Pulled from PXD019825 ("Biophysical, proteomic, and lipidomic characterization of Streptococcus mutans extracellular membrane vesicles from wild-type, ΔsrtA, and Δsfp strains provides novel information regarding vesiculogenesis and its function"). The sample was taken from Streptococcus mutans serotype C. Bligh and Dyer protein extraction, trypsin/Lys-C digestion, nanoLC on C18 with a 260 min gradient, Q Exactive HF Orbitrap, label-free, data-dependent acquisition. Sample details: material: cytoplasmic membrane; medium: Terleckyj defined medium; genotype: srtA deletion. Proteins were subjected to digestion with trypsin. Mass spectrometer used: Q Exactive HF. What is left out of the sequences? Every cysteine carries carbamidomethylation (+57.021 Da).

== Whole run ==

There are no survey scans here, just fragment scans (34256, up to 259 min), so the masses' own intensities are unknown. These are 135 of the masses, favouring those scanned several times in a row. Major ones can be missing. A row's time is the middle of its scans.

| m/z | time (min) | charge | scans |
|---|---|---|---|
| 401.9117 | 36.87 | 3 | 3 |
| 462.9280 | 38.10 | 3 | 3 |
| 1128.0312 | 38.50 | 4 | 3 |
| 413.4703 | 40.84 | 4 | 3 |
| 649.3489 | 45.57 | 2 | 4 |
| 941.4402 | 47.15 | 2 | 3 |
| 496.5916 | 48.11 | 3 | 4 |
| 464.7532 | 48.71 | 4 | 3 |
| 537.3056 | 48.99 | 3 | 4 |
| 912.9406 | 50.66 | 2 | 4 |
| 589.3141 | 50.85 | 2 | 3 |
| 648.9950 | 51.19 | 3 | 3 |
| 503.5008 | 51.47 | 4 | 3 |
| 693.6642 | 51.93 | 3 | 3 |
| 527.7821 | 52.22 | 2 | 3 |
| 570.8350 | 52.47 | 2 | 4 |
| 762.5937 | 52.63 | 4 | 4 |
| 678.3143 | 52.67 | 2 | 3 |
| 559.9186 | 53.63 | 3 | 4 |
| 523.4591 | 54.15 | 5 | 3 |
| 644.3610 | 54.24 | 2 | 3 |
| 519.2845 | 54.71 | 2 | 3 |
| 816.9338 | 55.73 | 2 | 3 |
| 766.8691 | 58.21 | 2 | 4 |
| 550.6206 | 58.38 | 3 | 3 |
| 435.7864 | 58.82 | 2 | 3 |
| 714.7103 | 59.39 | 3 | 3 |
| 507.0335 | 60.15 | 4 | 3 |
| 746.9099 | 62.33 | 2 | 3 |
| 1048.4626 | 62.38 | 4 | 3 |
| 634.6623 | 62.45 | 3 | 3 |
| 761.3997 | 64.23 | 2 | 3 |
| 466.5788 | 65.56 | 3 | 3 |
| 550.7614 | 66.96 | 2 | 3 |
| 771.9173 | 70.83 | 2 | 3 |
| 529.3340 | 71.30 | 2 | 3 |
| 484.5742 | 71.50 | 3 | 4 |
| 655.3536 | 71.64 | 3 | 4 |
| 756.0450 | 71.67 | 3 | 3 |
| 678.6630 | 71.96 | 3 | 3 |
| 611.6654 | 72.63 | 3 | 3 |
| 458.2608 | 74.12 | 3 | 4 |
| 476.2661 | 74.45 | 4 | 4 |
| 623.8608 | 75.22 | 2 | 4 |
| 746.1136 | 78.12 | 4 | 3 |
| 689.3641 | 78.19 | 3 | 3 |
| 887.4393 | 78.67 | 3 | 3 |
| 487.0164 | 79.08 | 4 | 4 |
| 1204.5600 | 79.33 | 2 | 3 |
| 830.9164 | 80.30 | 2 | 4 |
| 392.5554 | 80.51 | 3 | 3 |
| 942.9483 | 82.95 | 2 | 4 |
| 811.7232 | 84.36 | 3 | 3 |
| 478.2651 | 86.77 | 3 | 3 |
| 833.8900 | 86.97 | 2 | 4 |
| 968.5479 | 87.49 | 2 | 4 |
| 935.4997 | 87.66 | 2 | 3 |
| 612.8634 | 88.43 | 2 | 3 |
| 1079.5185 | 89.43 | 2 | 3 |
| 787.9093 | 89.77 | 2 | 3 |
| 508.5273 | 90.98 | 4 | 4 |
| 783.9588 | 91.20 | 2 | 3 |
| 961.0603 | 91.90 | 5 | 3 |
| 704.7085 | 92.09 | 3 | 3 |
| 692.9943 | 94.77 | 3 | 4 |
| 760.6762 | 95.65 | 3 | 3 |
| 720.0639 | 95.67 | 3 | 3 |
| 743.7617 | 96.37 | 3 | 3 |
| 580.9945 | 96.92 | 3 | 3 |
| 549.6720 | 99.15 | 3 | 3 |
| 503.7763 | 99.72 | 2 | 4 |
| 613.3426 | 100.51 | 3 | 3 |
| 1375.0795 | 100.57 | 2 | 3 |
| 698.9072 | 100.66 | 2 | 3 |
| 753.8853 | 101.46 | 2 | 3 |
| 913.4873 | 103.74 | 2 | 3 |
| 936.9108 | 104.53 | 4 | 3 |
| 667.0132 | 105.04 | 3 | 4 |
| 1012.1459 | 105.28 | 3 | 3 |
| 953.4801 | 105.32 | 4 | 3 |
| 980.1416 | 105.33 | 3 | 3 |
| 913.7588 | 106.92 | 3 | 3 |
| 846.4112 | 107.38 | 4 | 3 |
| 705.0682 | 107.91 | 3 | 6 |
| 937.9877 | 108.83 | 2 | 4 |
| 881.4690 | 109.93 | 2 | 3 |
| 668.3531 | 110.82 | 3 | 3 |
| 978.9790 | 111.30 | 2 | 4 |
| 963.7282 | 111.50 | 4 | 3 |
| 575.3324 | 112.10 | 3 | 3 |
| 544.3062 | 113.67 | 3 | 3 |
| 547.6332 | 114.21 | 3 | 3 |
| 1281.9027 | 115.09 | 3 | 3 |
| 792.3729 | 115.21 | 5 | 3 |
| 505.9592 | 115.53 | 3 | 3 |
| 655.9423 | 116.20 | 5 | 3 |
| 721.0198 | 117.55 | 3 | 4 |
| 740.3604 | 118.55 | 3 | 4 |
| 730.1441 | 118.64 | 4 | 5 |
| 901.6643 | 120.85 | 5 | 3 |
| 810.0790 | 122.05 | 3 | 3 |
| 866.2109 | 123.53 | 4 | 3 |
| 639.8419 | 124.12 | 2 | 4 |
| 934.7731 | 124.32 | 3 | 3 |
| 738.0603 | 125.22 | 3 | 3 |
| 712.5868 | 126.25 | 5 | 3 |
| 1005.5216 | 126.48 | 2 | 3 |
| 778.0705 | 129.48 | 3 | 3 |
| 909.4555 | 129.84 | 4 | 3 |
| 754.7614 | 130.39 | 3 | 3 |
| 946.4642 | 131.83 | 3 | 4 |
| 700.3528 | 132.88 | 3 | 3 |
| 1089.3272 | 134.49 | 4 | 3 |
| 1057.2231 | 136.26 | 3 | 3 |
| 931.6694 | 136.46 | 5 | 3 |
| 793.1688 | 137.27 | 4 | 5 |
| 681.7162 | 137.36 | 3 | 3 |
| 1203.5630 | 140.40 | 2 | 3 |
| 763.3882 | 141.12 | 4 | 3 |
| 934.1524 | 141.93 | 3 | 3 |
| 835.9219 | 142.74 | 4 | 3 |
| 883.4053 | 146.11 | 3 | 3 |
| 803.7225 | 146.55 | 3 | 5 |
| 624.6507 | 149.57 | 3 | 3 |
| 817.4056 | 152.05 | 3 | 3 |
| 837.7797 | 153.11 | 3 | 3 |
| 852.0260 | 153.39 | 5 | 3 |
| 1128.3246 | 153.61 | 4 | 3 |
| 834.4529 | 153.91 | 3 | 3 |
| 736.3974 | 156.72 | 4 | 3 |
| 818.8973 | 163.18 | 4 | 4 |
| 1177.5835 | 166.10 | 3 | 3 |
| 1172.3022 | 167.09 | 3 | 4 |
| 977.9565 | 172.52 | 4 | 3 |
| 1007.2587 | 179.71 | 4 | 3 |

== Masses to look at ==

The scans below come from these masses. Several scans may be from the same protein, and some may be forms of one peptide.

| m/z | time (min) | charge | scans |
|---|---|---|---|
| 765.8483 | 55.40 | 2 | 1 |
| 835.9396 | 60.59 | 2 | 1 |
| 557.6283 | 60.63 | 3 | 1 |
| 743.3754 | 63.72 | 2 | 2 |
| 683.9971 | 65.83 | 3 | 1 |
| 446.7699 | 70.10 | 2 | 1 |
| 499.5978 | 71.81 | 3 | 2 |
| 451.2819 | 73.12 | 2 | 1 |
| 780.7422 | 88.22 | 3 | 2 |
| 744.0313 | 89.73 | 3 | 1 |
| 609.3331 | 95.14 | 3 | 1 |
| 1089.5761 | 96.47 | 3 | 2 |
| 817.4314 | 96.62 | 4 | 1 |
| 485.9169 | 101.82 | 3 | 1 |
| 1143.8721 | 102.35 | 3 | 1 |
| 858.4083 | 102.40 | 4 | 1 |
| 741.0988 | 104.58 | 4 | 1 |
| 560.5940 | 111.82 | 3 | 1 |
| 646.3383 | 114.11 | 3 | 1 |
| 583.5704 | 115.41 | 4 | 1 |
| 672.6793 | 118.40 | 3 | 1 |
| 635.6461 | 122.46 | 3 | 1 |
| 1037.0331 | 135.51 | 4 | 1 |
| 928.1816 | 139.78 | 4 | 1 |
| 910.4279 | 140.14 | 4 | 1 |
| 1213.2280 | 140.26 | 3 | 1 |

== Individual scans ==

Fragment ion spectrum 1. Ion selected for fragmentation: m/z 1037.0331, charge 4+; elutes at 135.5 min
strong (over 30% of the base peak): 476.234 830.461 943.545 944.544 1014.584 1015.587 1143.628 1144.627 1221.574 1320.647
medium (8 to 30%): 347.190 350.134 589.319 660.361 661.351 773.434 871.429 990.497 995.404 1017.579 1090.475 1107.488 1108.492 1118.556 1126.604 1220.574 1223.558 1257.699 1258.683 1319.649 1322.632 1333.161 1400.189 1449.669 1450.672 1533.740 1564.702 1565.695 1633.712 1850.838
Peaks accounted for:
m/z 347.190: y3
m/z 476.234: y4
m/z 773.434: b7-H2O
m/z 990.497: y9
m/z 1533.740: y14
Sequence: VGLVFQFPESQLFDETVLKDVAFGPQNFGISKEEAEK at M+2
Confidence: low

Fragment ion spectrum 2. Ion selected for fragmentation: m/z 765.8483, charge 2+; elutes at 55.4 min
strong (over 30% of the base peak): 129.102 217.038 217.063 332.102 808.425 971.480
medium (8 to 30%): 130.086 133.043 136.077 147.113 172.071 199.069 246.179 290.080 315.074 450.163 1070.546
Peaks accounted for:
m/z 129.102: y1-H2O
m/z 130.086: y1-NH3
m/z 133.043: immonium C(cam)
m/z 136.077: immonium Y
m/z 147.113: y1
m/z 172.071: b2
m/z 246.179: y2
m/z 290.080: internal CE
m/z 315.074: b3-NH3
m/z 332.102: b3
m/z 450.163: internal GNYD
m/z 808.425: y7
m/z 971.480: y8
m/z 1070.546: y9
Sequence: NGCEVYGNYDLVK
Confidence: very high

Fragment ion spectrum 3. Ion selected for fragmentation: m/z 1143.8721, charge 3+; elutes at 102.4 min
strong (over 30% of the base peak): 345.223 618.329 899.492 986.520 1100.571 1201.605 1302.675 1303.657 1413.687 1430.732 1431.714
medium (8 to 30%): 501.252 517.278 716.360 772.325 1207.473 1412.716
Peaks accounted for:
m/z 345.223: y3
m/z 501.252: b4
m/z 517.278: y5
m/z 618.329: y6
m/z 899.492: y9
m/z 986.520: y10
m/z 1100.571: y11
m/z 1201.605: y12
m/z 1302.675: y13
m/z 1412.716: y14-H2O
m/z 1413.687: y14-NH3
m/z 1430.732: y14
Sequence: MLQQYNTYWSNIDDNIQTTNSPAITGDGIR
Confidence: high

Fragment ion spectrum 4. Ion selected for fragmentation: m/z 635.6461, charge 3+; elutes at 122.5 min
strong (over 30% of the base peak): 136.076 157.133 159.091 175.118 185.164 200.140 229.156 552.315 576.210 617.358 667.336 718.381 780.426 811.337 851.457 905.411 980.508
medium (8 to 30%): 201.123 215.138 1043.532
Peaks accounted for:
m/z 136.076: immonium Y
m/z 175.118: y1
m/z 552.315: y4
m/z 576.210: b5-NH3
m/z 667.336: y5
m/z 780.426: y6
m/z 811.337: b7
m/z 851.457: y7
m/z 980.508: y8
Sequence: QPM[Oxidation]GYAFIEALDTYIR at M+1
Confidence: high

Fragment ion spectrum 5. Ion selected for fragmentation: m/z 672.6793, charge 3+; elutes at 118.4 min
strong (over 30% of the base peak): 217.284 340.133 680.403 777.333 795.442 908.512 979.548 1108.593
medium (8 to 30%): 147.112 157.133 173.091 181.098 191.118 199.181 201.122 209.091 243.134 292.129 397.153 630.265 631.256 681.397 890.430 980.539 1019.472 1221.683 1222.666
Peaks accounted for:
m/z 147.112: y1
m/z 209.091: b2-NH3
m/z 243.134: internal IE
m/z 292.129: internal GYA
m/z 340.133: b3-NH3
m/z 397.153: b4-NH3
m/z 630.265: b6-H2O
m/z 631.256: b6-NH3
m/z 680.403: y5
m/z 777.333: b7-H2O
m/z 908.512: y7
m/z 979.548: y8
m/z 1108.593: y9
m/z 1221.683: y10
Sequence: QPMGYAFIEALDTYIRK
Confidence: high

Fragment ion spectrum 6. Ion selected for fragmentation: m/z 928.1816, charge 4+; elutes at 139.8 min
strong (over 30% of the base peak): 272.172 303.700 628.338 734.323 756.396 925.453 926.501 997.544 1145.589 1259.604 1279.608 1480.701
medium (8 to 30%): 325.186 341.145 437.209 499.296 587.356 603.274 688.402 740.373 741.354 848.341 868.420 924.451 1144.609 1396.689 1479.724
Peaks accounted for:
m/z 272.172: y2
m/z 325.186: b3
m/z 341.145: internal PQD
m/z 499.296: y4
m/z 603.274: b5
m/z 628.338: y5
m/z 756.396: y6
m/z 868.420: y15-NH3^2
m/z 926.501: y8
m/z 997.544: y9
m/z 1144.609: y10
m/z 1396.689: y12
Sequence: VPQDYMNSNQFDEYLIQVEHDFAGLQEQVPR
Confidence: high

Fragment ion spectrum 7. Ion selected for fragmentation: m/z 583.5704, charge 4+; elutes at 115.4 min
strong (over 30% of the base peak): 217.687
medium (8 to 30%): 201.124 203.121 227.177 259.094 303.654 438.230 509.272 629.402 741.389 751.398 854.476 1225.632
Peaks accounted for:
m/z 438.230: y3
m/z 509.272: y4
m/z 741.389: b6
m/z 751.398: y6
m/z 854.476: b7
m/z 1225.632: b10
Sequence: VLRDEQLLEELIQLEAYQK at M+1
Confidence: high

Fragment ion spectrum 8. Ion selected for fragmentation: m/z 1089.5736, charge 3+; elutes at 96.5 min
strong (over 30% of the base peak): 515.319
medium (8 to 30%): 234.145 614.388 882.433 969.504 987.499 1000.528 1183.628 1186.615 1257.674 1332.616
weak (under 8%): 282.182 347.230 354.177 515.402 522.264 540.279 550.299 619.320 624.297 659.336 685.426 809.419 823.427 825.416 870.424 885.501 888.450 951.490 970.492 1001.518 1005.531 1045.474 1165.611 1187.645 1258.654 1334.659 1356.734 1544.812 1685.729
Peaks accounted for:
m/z 234.145: y2
m/z 282.182: internal PAI
m/z 347.230: y3
m/z 354.177: internal PAAN
m/z 515.319: y5
m/z 540.279: internal PAANSV
m/z 550.299: y11^2
m/z 614.388: y6
m/z 659.336: b7
m/z 685.426: y7
m/z 870.424: b9-H2O
m/z 885.501: y9
m/z 888.450: b9
m/z 969.504: b10-H2O
m/z 970.492: b10-NH3
m/z 987.499: b10
m/z 1000.528: y10
m/z 1165.611: b12-H2O
m/z 1183.628: b12
m/z 1186.615: y12
m/z 1257.674: y13
m/z 1356.734: y14
m/z 1544.812: y16
Sequence: QGSISSVQTVPVPAANSVSTVASVDAEAVPAISK
Confidence: high

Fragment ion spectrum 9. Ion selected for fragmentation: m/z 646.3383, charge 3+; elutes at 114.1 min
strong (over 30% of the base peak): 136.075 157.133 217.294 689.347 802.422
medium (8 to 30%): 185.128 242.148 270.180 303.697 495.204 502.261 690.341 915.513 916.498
Peaks accounted for:
m/z 136.075: immonium Y
m/z 157.133: internal AI-CO
m/z 185.128: internal AI
m/z 689.347: y6
m/z 802.422: y7
m/z 915.513: y8
Sequence: AAIDNGGLFYLIADENIK
Confidence: low

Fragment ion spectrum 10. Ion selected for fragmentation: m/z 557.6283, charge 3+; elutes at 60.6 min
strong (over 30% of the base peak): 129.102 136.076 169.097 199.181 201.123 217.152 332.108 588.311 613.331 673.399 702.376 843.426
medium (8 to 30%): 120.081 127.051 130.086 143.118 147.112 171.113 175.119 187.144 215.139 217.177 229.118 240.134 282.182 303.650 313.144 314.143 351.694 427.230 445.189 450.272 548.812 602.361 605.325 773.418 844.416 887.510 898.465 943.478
Peaks accounted for:
m/z 129.102: y1-H2O
m/z 130.086: y1-NH3
m/z 136.076: immonium Y
m/z 147.112: y1
m/z 201.123: y2-NH3
m/z 240.134: internal APA
m/z 282.182: internal PAL
m/z 351.694: y7^2
m/z 450.272: internal PAPAL
m/z 605.325: y6
m/z 613.331: internal PAPALY
m/z 702.376: y7
m/z 773.418: y8
m/z 898.465: b9
Sequence: GDPAPALYLAPSQTAAK
Confidence: high

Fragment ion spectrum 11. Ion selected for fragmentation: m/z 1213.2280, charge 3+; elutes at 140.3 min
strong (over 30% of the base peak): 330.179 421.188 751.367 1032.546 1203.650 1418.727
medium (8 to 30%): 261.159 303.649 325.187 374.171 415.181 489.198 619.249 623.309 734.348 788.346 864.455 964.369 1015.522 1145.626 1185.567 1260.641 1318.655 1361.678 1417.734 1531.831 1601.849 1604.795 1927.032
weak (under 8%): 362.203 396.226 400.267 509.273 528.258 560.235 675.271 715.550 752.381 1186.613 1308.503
Peaks accounted for:
m/z 303.649: y5-NH3^2
m/z 362.203: y3
m/z 374.171: internal IME
m/z 415.181: b4
m/z 489.198: internal DIME
m/z 509.273: y4
m/z 528.258: b5
m/z 619.249: internal PMFNE
m/z 623.309: y5
m/z 734.348: y6-NH3
m/z 751.367: y6
m/z 788.346: b7
m/z 864.455: y7
m/z 1015.522: y9-NH3
m/z 1032.546: y9
m/z 1145.626: y10
m/z 1185.567: b11
m/z 1260.641: y11
m/z 1604.795: y14
Sequence: ADIDIMEIANVPMFNETEDQTDLPAIQNFNTK
Confidence: high

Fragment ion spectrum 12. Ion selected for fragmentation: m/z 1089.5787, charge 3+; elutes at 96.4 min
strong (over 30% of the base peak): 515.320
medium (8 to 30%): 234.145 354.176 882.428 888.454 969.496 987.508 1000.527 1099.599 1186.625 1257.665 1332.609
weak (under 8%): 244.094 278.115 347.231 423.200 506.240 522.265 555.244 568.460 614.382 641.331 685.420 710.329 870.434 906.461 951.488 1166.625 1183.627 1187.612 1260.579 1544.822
The same precursor as scan 8 and at about the same time. Shared peaks include that scan's y3, y5, y6, y7, y10, y12, y13 and y16.
Peaks accounted for:
m/z 234.145: y2
m/z 347.231: y3
m/z 354.176: internal PAAN
m/z 515.320: y5
m/z 614.382: y6
m/z 641.331: b7-H2O
m/z 685.420: y7
m/z 870.434: b9-H2O
m/z 888.454: b9
m/z 969.496: b10-H2O
m/z 987.508: b10
m/z 1000.527: y10
m/z 1099.599: y11
m/z 1166.625: b12-NH3
m/z 1183.627: b12
m/z 1186.625: y12
m/z 1257.665: y13
m/z 1544.822: y16
Sequence: QGSISSVQTVPVPAANSVSTVASVDAEAVPAISK
Confidence: high

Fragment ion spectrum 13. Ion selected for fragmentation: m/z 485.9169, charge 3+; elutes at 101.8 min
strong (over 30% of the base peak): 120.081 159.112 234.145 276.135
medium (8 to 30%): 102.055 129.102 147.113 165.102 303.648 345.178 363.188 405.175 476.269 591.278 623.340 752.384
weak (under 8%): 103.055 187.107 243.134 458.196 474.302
Peaks accounted for:
m/z 102.055: immonium E
m/z 120.081: immonium F
m/z 129.102: y1-H2O
m/z 147.113: y1
m/z 159.112: a2
m/z 187.107: b2
m/z 234.145: y2
m/z 243.134: internal EI
m/z 276.135: internal FQ
m/z 345.178: y3-H2O
m/z 363.188: y3
m/z 405.175: internal FQE
m/z 476.269: y4
m/z 591.278: b5
m/z 623.340: y5
m/z 752.384: y6
Sequence: SVFQEIEFLESK
Confidence: very high

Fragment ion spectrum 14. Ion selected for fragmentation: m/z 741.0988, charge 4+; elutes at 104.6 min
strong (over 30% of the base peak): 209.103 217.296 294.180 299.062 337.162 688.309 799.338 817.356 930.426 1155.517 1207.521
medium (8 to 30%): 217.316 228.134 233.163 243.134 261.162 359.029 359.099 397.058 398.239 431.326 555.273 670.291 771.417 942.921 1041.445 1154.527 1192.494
Peaks accounted for:
m/z 209.103: b2
m/z 228.134: internal NL
m/z 233.163: internal FL-CO
m/z 243.134: internal LE
m/z 261.162: internal FL
m/z 294.180: y2
m/z 337.162: b3
m/z 555.273: b5
m/z 670.291: b6
m/z 688.309: y5
m/z 799.338: b7
m/z 817.356: y6
m/z 930.426: y7
m/z 1041.445: b10
m/z 1154.527: b11
Sequence: AHQAFDEAGNLKSEATVDFLESCFFK
Confidence: high

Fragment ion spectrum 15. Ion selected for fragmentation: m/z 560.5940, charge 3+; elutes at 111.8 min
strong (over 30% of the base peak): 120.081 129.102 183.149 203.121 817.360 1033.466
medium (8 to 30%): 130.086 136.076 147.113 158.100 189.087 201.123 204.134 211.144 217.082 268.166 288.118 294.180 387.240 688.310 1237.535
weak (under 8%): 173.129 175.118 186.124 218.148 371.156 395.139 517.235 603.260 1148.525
Compared with scan 14, this peptide measures about 1281.61 Da lighter. Shared peaks include scan 14's y2, y5 and y6.
Peaks accounted for:
m/z 120.081: immonium F
m/z 129.102: y1-H2O
m/z 130.086: y1-NH3
m/z 147.113: y1
m/z 173.129: internal TV-CO
m/z 189.087: a2
m/z 201.123: internal TV
m/z 217.082: b2
m/z 288.118: b3
m/z 294.180: y2
m/z 371.156: b4-H2O
m/z 395.139: internal SCF
m/z 603.260: b6
m/z 688.310: y5
m/z 817.360: y6
Sequence: SEATVDFLESCFFK
Confidence: very high

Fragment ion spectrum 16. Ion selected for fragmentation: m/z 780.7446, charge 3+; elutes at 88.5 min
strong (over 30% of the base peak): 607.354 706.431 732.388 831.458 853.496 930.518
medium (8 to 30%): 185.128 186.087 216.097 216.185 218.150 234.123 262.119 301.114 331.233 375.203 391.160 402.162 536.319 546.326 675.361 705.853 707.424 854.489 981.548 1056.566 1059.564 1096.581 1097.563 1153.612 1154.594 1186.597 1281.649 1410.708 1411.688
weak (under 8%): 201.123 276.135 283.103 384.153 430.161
Peaks accounted for:
m/z 185.128: b2
m/z 186.087: internal GQ
m/z 201.123: y2-NH3
m/z 216.097: internal SQ
m/z 218.150: y2
m/z 276.135: internal FQ
m/z 301.114: internal QDG
m/z 331.233: y3
m/z 375.203: internal VFQ
m/z 391.160: internal FQD
m/z 402.162: internal GESQ
m/z 536.319: b5
m/z 546.326: y5
m/z 607.354: b6
m/z 675.361: y6
m/z 705.853: b13^2
m/z 706.431: b7
m/z 732.388: y7
m/z 831.458: y8
m/z 853.496: b8
m/z 930.518: y9
m/z 981.548: b9
m/z 1059.564: y10
m/z 1096.581: b10
m/z 1097.563: b21^2
m/z 1153.612: b11
m/z 1281.649: b12
m/z 1410.708: b13
Sequence: ALTLHAVFQDGQEVVGESQIAK
Confidence: very high

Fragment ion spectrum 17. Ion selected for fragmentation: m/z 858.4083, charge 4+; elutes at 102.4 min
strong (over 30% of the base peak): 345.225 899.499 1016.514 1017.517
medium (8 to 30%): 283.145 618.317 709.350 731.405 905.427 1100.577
Peaks accounted for:
m/z 345.225: y3
m/z 618.317: y6
m/z 731.405: y7
m/z 899.499: y9
m/z 1100.577: y11
Sequence: MLQQYNTYWSNIDDNIQTTNSPAITGDGIR at M+1
Confidence: low

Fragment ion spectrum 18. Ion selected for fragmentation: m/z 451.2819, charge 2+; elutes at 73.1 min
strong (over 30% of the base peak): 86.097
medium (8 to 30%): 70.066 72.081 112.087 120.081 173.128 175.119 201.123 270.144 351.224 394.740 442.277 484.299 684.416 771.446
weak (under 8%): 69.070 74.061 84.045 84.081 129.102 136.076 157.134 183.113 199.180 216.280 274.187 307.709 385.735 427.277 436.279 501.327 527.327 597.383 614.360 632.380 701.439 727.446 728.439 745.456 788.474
Peaks accounted for: no ion series assigned
Sequence: no reliable match

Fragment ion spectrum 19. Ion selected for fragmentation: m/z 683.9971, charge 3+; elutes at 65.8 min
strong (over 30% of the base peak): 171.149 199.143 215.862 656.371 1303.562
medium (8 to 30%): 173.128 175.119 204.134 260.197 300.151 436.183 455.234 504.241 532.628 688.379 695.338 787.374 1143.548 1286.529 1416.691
Peaks accounted for:
m/z 171.149: a2
m/z 199.143: b2
m/z 204.134: y2
m/z 436.183: internal SSNF
m/z 455.234: y4
m/z 787.374: y8
m/z 1143.548: y11
Sequence: VVSSNFLCLENGGAFHNGK
Confidence: high

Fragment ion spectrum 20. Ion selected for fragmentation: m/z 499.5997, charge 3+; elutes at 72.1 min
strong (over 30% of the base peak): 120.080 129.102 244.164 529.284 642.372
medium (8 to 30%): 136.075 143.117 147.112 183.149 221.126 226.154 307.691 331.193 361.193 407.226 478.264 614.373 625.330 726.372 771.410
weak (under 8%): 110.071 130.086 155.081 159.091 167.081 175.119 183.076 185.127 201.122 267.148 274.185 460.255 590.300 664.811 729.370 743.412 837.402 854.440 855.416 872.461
Peaks accounted for:
m/z 120.080: immonium F
m/z 129.102: y1-H2O
m/z 130.086: y1-NH3
m/z 147.112: y1
m/z 185.127: internal AL
m/z 226.154: y2-H2O
m/z 244.164: y2
m/z 331.193: y3
m/z 361.193: b3
m/z 460.255: y4-H2O
m/z 478.264: y4
m/z 529.284: b5
m/z 614.373: a6
m/z 625.330: y5
m/z 642.372: b6
m/z 726.372: y6
m/z 743.412: a7
m/z 771.410: b7
m/z 837.402: y7-H2O
m/z 854.440: b8-H2O
m/z 855.416: y7
m/z 872.461: b8
Sequence: FGRPALETFFSPK
Confidence: very high

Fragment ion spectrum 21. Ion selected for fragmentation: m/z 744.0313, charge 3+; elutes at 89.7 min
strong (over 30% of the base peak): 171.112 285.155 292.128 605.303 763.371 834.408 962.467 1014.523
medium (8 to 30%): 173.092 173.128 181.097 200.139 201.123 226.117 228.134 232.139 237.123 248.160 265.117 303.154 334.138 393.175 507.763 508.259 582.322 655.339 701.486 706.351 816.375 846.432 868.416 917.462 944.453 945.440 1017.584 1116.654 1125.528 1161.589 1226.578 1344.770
Peaks accounted for:
m/z 171.112: b2
m/z 181.097: y3^2
m/z 200.139: internal IN-CO
m/z 228.134: internal IN
m/z 232.139: y2
m/z 237.123: internal YT-CO
m/z 265.117: internal YT
m/z 285.155: b3
m/z 292.128: internal YQ
m/z 303.154: y5^2
m/z 334.138: internal FEG
m/z 393.175: internal TYQ
m/z 605.303: y5
m/z 655.339: b6
m/z 706.351: y6
m/z 763.371: y7
m/z 834.408: y8
m/z 944.453: y9-H2O
m/z 945.440: y9-NH3
m/z 962.467: y9
m/z 1125.528: y10
m/z 1226.578: y11
Sequence: GINLQEVSYTYQAGTPFEGR
Confidence: very high

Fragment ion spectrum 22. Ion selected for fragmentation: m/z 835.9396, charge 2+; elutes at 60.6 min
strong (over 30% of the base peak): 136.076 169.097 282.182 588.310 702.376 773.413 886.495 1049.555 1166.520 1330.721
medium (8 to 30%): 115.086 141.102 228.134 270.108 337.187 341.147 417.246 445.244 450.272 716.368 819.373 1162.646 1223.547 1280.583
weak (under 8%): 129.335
Peaks accounted for:
m/z 136.076: immonium Y
m/z 141.102: internal PA-CO
m/z 169.097: internal PA
m/z 270.108: b3
m/z 282.182: internal PAL
m/z 337.187: internal PAPA
m/z 341.147: b4
m/z 445.244: internal PALY
m/z 450.272: internal PAPAL
m/z 702.376: y7
m/z 773.413: y8
m/z 886.495: y9
m/z 1049.555: y10
m/z 1162.646: y11
m/z 1330.721: y13
Sequence: GDPAPALYLAPSQTAAK
Confidence: high

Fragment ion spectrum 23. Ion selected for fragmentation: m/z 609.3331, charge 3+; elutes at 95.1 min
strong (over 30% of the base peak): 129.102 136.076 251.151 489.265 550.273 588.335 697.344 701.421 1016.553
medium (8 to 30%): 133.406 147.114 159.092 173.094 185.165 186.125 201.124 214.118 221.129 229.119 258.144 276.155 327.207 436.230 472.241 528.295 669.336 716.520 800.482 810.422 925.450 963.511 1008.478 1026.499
Peaks accounted for:
m/z 129.102: y1-H2O
m/z 147.114: y1
m/z 186.125: internal VN-CO
m/z 201.124: internal TV
m/z 214.118: internal VN
m/z 229.119: internal ID
m/z 251.151: b2
m/z 258.144: y2-H2O
m/z 276.155: y2
m/z 436.230: b4
m/z 472.241: y4-NH3
m/z 489.265: y4
m/z 550.273: b5
m/z 588.335: y5
m/z 697.344: b6
m/z 701.421: y6
m/z 800.482: y7
m/z 810.422: b7
m/z 925.450: b8
m/z 1008.478: b9-H2O
m/z 1016.553: y9
m/z 1026.499: b9
Sequence: HLGQNFIDTVLVNVEK
Confidence: very high

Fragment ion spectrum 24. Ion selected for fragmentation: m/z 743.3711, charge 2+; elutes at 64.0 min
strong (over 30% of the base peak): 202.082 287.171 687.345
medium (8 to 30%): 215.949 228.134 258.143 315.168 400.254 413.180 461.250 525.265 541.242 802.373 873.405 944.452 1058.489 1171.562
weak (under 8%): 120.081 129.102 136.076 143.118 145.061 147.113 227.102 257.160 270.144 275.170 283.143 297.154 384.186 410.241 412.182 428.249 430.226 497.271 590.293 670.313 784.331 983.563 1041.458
Peaks accounted for:
m/z 129.102: y1-H2O
m/z 145.061: b2
m/z 147.113: y1
m/z 202.082: b3
m/z 227.102: internal PE
m/z 228.134: internal LN
m/z 257.160: y2-H2O
m/z 258.143: y2-NH3
m/z 275.170: y2
m/z 287.171: a4
m/z 297.154: b4-H2O
m/z 315.168: b4
m/z 400.254: a5
m/z 410.241: b5-H2O
m/z 413.180: internal PEW
m/z 428.249: b5
m/z 461.250: y3
m/z 525.265: b6-NH3
m/z 541.242: internal PEWQ
m/z 590.293: y4
m/z 670.313: y5-NH3
m/z 687.345: y5
m/z 802.373: y6
m/z 873.405: y7
m/z 944.452: y8
m/z 1041.458: y9-NH3
m/z 1058.489: y9
Sequence: SGGLLNAADPEWQK
Confidence: very high

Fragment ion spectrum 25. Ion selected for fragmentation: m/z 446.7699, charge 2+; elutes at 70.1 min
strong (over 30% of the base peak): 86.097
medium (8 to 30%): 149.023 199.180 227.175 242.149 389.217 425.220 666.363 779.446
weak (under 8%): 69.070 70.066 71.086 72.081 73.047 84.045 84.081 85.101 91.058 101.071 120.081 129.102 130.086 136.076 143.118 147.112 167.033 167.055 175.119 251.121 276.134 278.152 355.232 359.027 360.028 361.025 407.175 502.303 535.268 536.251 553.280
Peaks accounted for:
m/z 84.045: immonium Q-NH3
m/z 84.081: immonium K-NH3
m/z 86.097: immonium L/I
m/z 101.071: immonium Q
m/z 120.081: immonium F
m/z 129.102: y1-H2O
m/z 130.086: y1-NH3
m/z 147.112: y1
m/z 199.180: a2
m/z 227.175: b2
m/z 242.149: internal LQ
m/z 276.134: internal QF
m/z 278.152: y2
m/z 355.232: internal LLQ
m/z 389.217: internal LQF
m/z 407.175: internal QFM
m/z 425.220: y3
m/z 502.303: internal LLQF
m/z 535.268: y4-H2O
m/z 536.251: y4-NH3
m/z 553.280: y4
m/z 666.363: y5
m/z 779.446: y6
Sequence: ILLQFMK
Confidence: very high

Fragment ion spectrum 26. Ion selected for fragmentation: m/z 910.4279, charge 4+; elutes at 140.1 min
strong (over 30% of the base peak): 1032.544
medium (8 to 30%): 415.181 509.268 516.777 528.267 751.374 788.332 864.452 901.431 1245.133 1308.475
Peaks accounted for:
m/z 415.181: b4
m/z 509.268: y4
m/z 516.777: y9^2
m/z 528.267: b5
m/z 751.374: y6
m/z 864.452: y7
m/z 901.431: b8
m/z 1032.544: y9
Sequence: ADIDIMEIAN[Deamidated]VPMFNETEDQTDLPAIQNFNTK
Confidence: very low
Close rivals: ADIDIMEIANVPMFN[Deamidated]ETEDQTDLPAIQNFNTK [very low]; ADIDIMEIANVPMFNETEDQTDLPAIQNFNTK at M+1 [very low]

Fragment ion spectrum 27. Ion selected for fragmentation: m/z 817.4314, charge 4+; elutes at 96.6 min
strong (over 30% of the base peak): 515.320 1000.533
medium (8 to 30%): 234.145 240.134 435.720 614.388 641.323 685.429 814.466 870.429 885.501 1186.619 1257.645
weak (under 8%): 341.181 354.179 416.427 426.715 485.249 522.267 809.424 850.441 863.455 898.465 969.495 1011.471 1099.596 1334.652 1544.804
The same neutral mass as scan 8, at another charge and at about the same time. Recurring here: that scan's y2, y5, y6, y7, y9, y10, y12 and y16.
Peaks accounted for:
m/z 234.145: y2
m/z 240.134: internal PAA
m/z 354.179: internal PAAN
m/z 515.320: y5
m/z 614.388: y6
m/z 641.323: b7-H2O
m/z 685.429: y7
m/z 814.466: y8
m/z 870.429: b9-H2O
m/z 885.501: y9
m/z 969.495: b10-H2O
m/z 1000.533: y10
m/z 1099.596: y11
m/z 1186.619: y12
m/z 1257.645: y13
m/z 1544.804: y16
Sequence: QGSISSVQTVPVPAANSVSTVASVDAEAVPAISK
Confidence: high

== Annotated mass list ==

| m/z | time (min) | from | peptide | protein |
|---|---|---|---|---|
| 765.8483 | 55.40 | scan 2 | NGCEVYGNYDLVK | urdA |
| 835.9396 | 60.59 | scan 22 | GDPAPALYLAPSQTAAK | birA |
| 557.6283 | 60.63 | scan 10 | GDPAPALYLAPSQTAAK | birA |
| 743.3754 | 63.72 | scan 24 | SGGLLNAADPEWQK | urdA |
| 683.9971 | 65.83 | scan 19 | VVSSNFLCLENGGAFHNGK | Putative gluconeogenesis factor (A0AAX1K403) |
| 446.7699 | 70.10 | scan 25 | ILLQFMK | urdA |
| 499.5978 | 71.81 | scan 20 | FGRPALETFFSPK | TVP38/TMEM64 family membrane protein (A0AAX1K657) |
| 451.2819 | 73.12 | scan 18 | no label | - |
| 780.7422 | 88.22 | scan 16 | ALTLHAVFQDGQEVVGESQIAK | Putative gluconeogenesis factor (A0AAX1K403) |
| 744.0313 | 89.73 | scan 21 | GINLQEVSYTYQAGTPFEGR | ecfA2 |
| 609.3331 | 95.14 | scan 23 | HLGQNFIDTVLVNVEK | Putative gluconeogenesis factor (A0AAX1K403) |
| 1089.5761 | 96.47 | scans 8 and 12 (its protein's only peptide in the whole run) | QGSISSVQTVPVPAANSVSTVASVDAEAVPAISK | bccP (rests on one peptide) |
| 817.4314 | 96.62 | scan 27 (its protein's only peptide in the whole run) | QGSISSVQTVPVPAANSVSTVASVDAEAVPAISK | bccP (rests on one peptide) |
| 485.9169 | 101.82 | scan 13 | SVFQEIEFLESK | ecfA2 |
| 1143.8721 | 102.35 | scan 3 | MLQQYNTYWSNIDDNIQTTNSPAITGDGIR | urdA |
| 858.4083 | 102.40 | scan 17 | MLQQYNTYWSNIDDNIQTTNSPAITGDGIR at M+1 (uncertain) | urdA, if the peptide is right |
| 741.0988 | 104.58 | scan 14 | AHQAFDEAGNLKSEATVDFLESCFFK | urdA |
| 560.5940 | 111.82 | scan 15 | SEATVDFLESCFFK | urdA |
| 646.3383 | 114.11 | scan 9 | AAIDNGGLFYLIADENIK (uncertain) | urdA, if the peptide is right |
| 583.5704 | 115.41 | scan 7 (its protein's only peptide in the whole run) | VLRDEQLLEELIQLEAYQK at M+1 | 5-formyltetrahydrofolate cyclo-ligase (A0AAX1K0P5) (rests on one peptide) |
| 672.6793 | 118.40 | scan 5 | QPMGYAFIEALDTYIRK | urdA |
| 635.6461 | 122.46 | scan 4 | QPM[Oxidation]GYAFIEALDTYIR at M+1 | urdA |
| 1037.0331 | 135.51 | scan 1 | VGLVFQFPESQLFDETVLKDVAFGPQNFGISKEEAEK at M+2 (uncertain) | ecfA2, if the peptide is right |
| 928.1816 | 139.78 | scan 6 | VPQDYMNSNQFDEYLIQVEHDFAGLQEQVPR | Putative gluconeogenesis factor (A0AAX1K403) |
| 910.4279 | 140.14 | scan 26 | ADIDIMEIAN[Deamidated]VPMFNETEDQTDLPAIQNFNTK (only a guess) | urdA, if the peptide is right |
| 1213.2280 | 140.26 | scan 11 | ADIDIMEIANVPMFNETEDQTDLPAIQNFNTK | urdA |

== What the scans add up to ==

- Scans 2, 3, 4, 5, 11, 14, 15, 24 and 25: 9 peptides of Urocanate reductase (urdA, Q8DW88). These scans cover residues 18-24, 31-62, 146-171, 342-355, 424-436, 477-493 and 547-576 of its 803 residues. Scans 9, 17 and 26 may belong here too.
- Scans 6, 16, 19 and 23: 4 peptides of Putative gluconeogenesis factor (IGS65_001805, A0AAX1K403). These scans cover residues 130-151 and 245-310 of its 325 residues.
- Scans 13 and 21: 2 peptides of Energy-coupling factor transporter ATP-binding protein EcfA2 (ecfA2, Q8DRS0). These scans cover residues 2-21 and 231-242 of its 280 residues. Scan 1 may belong here too.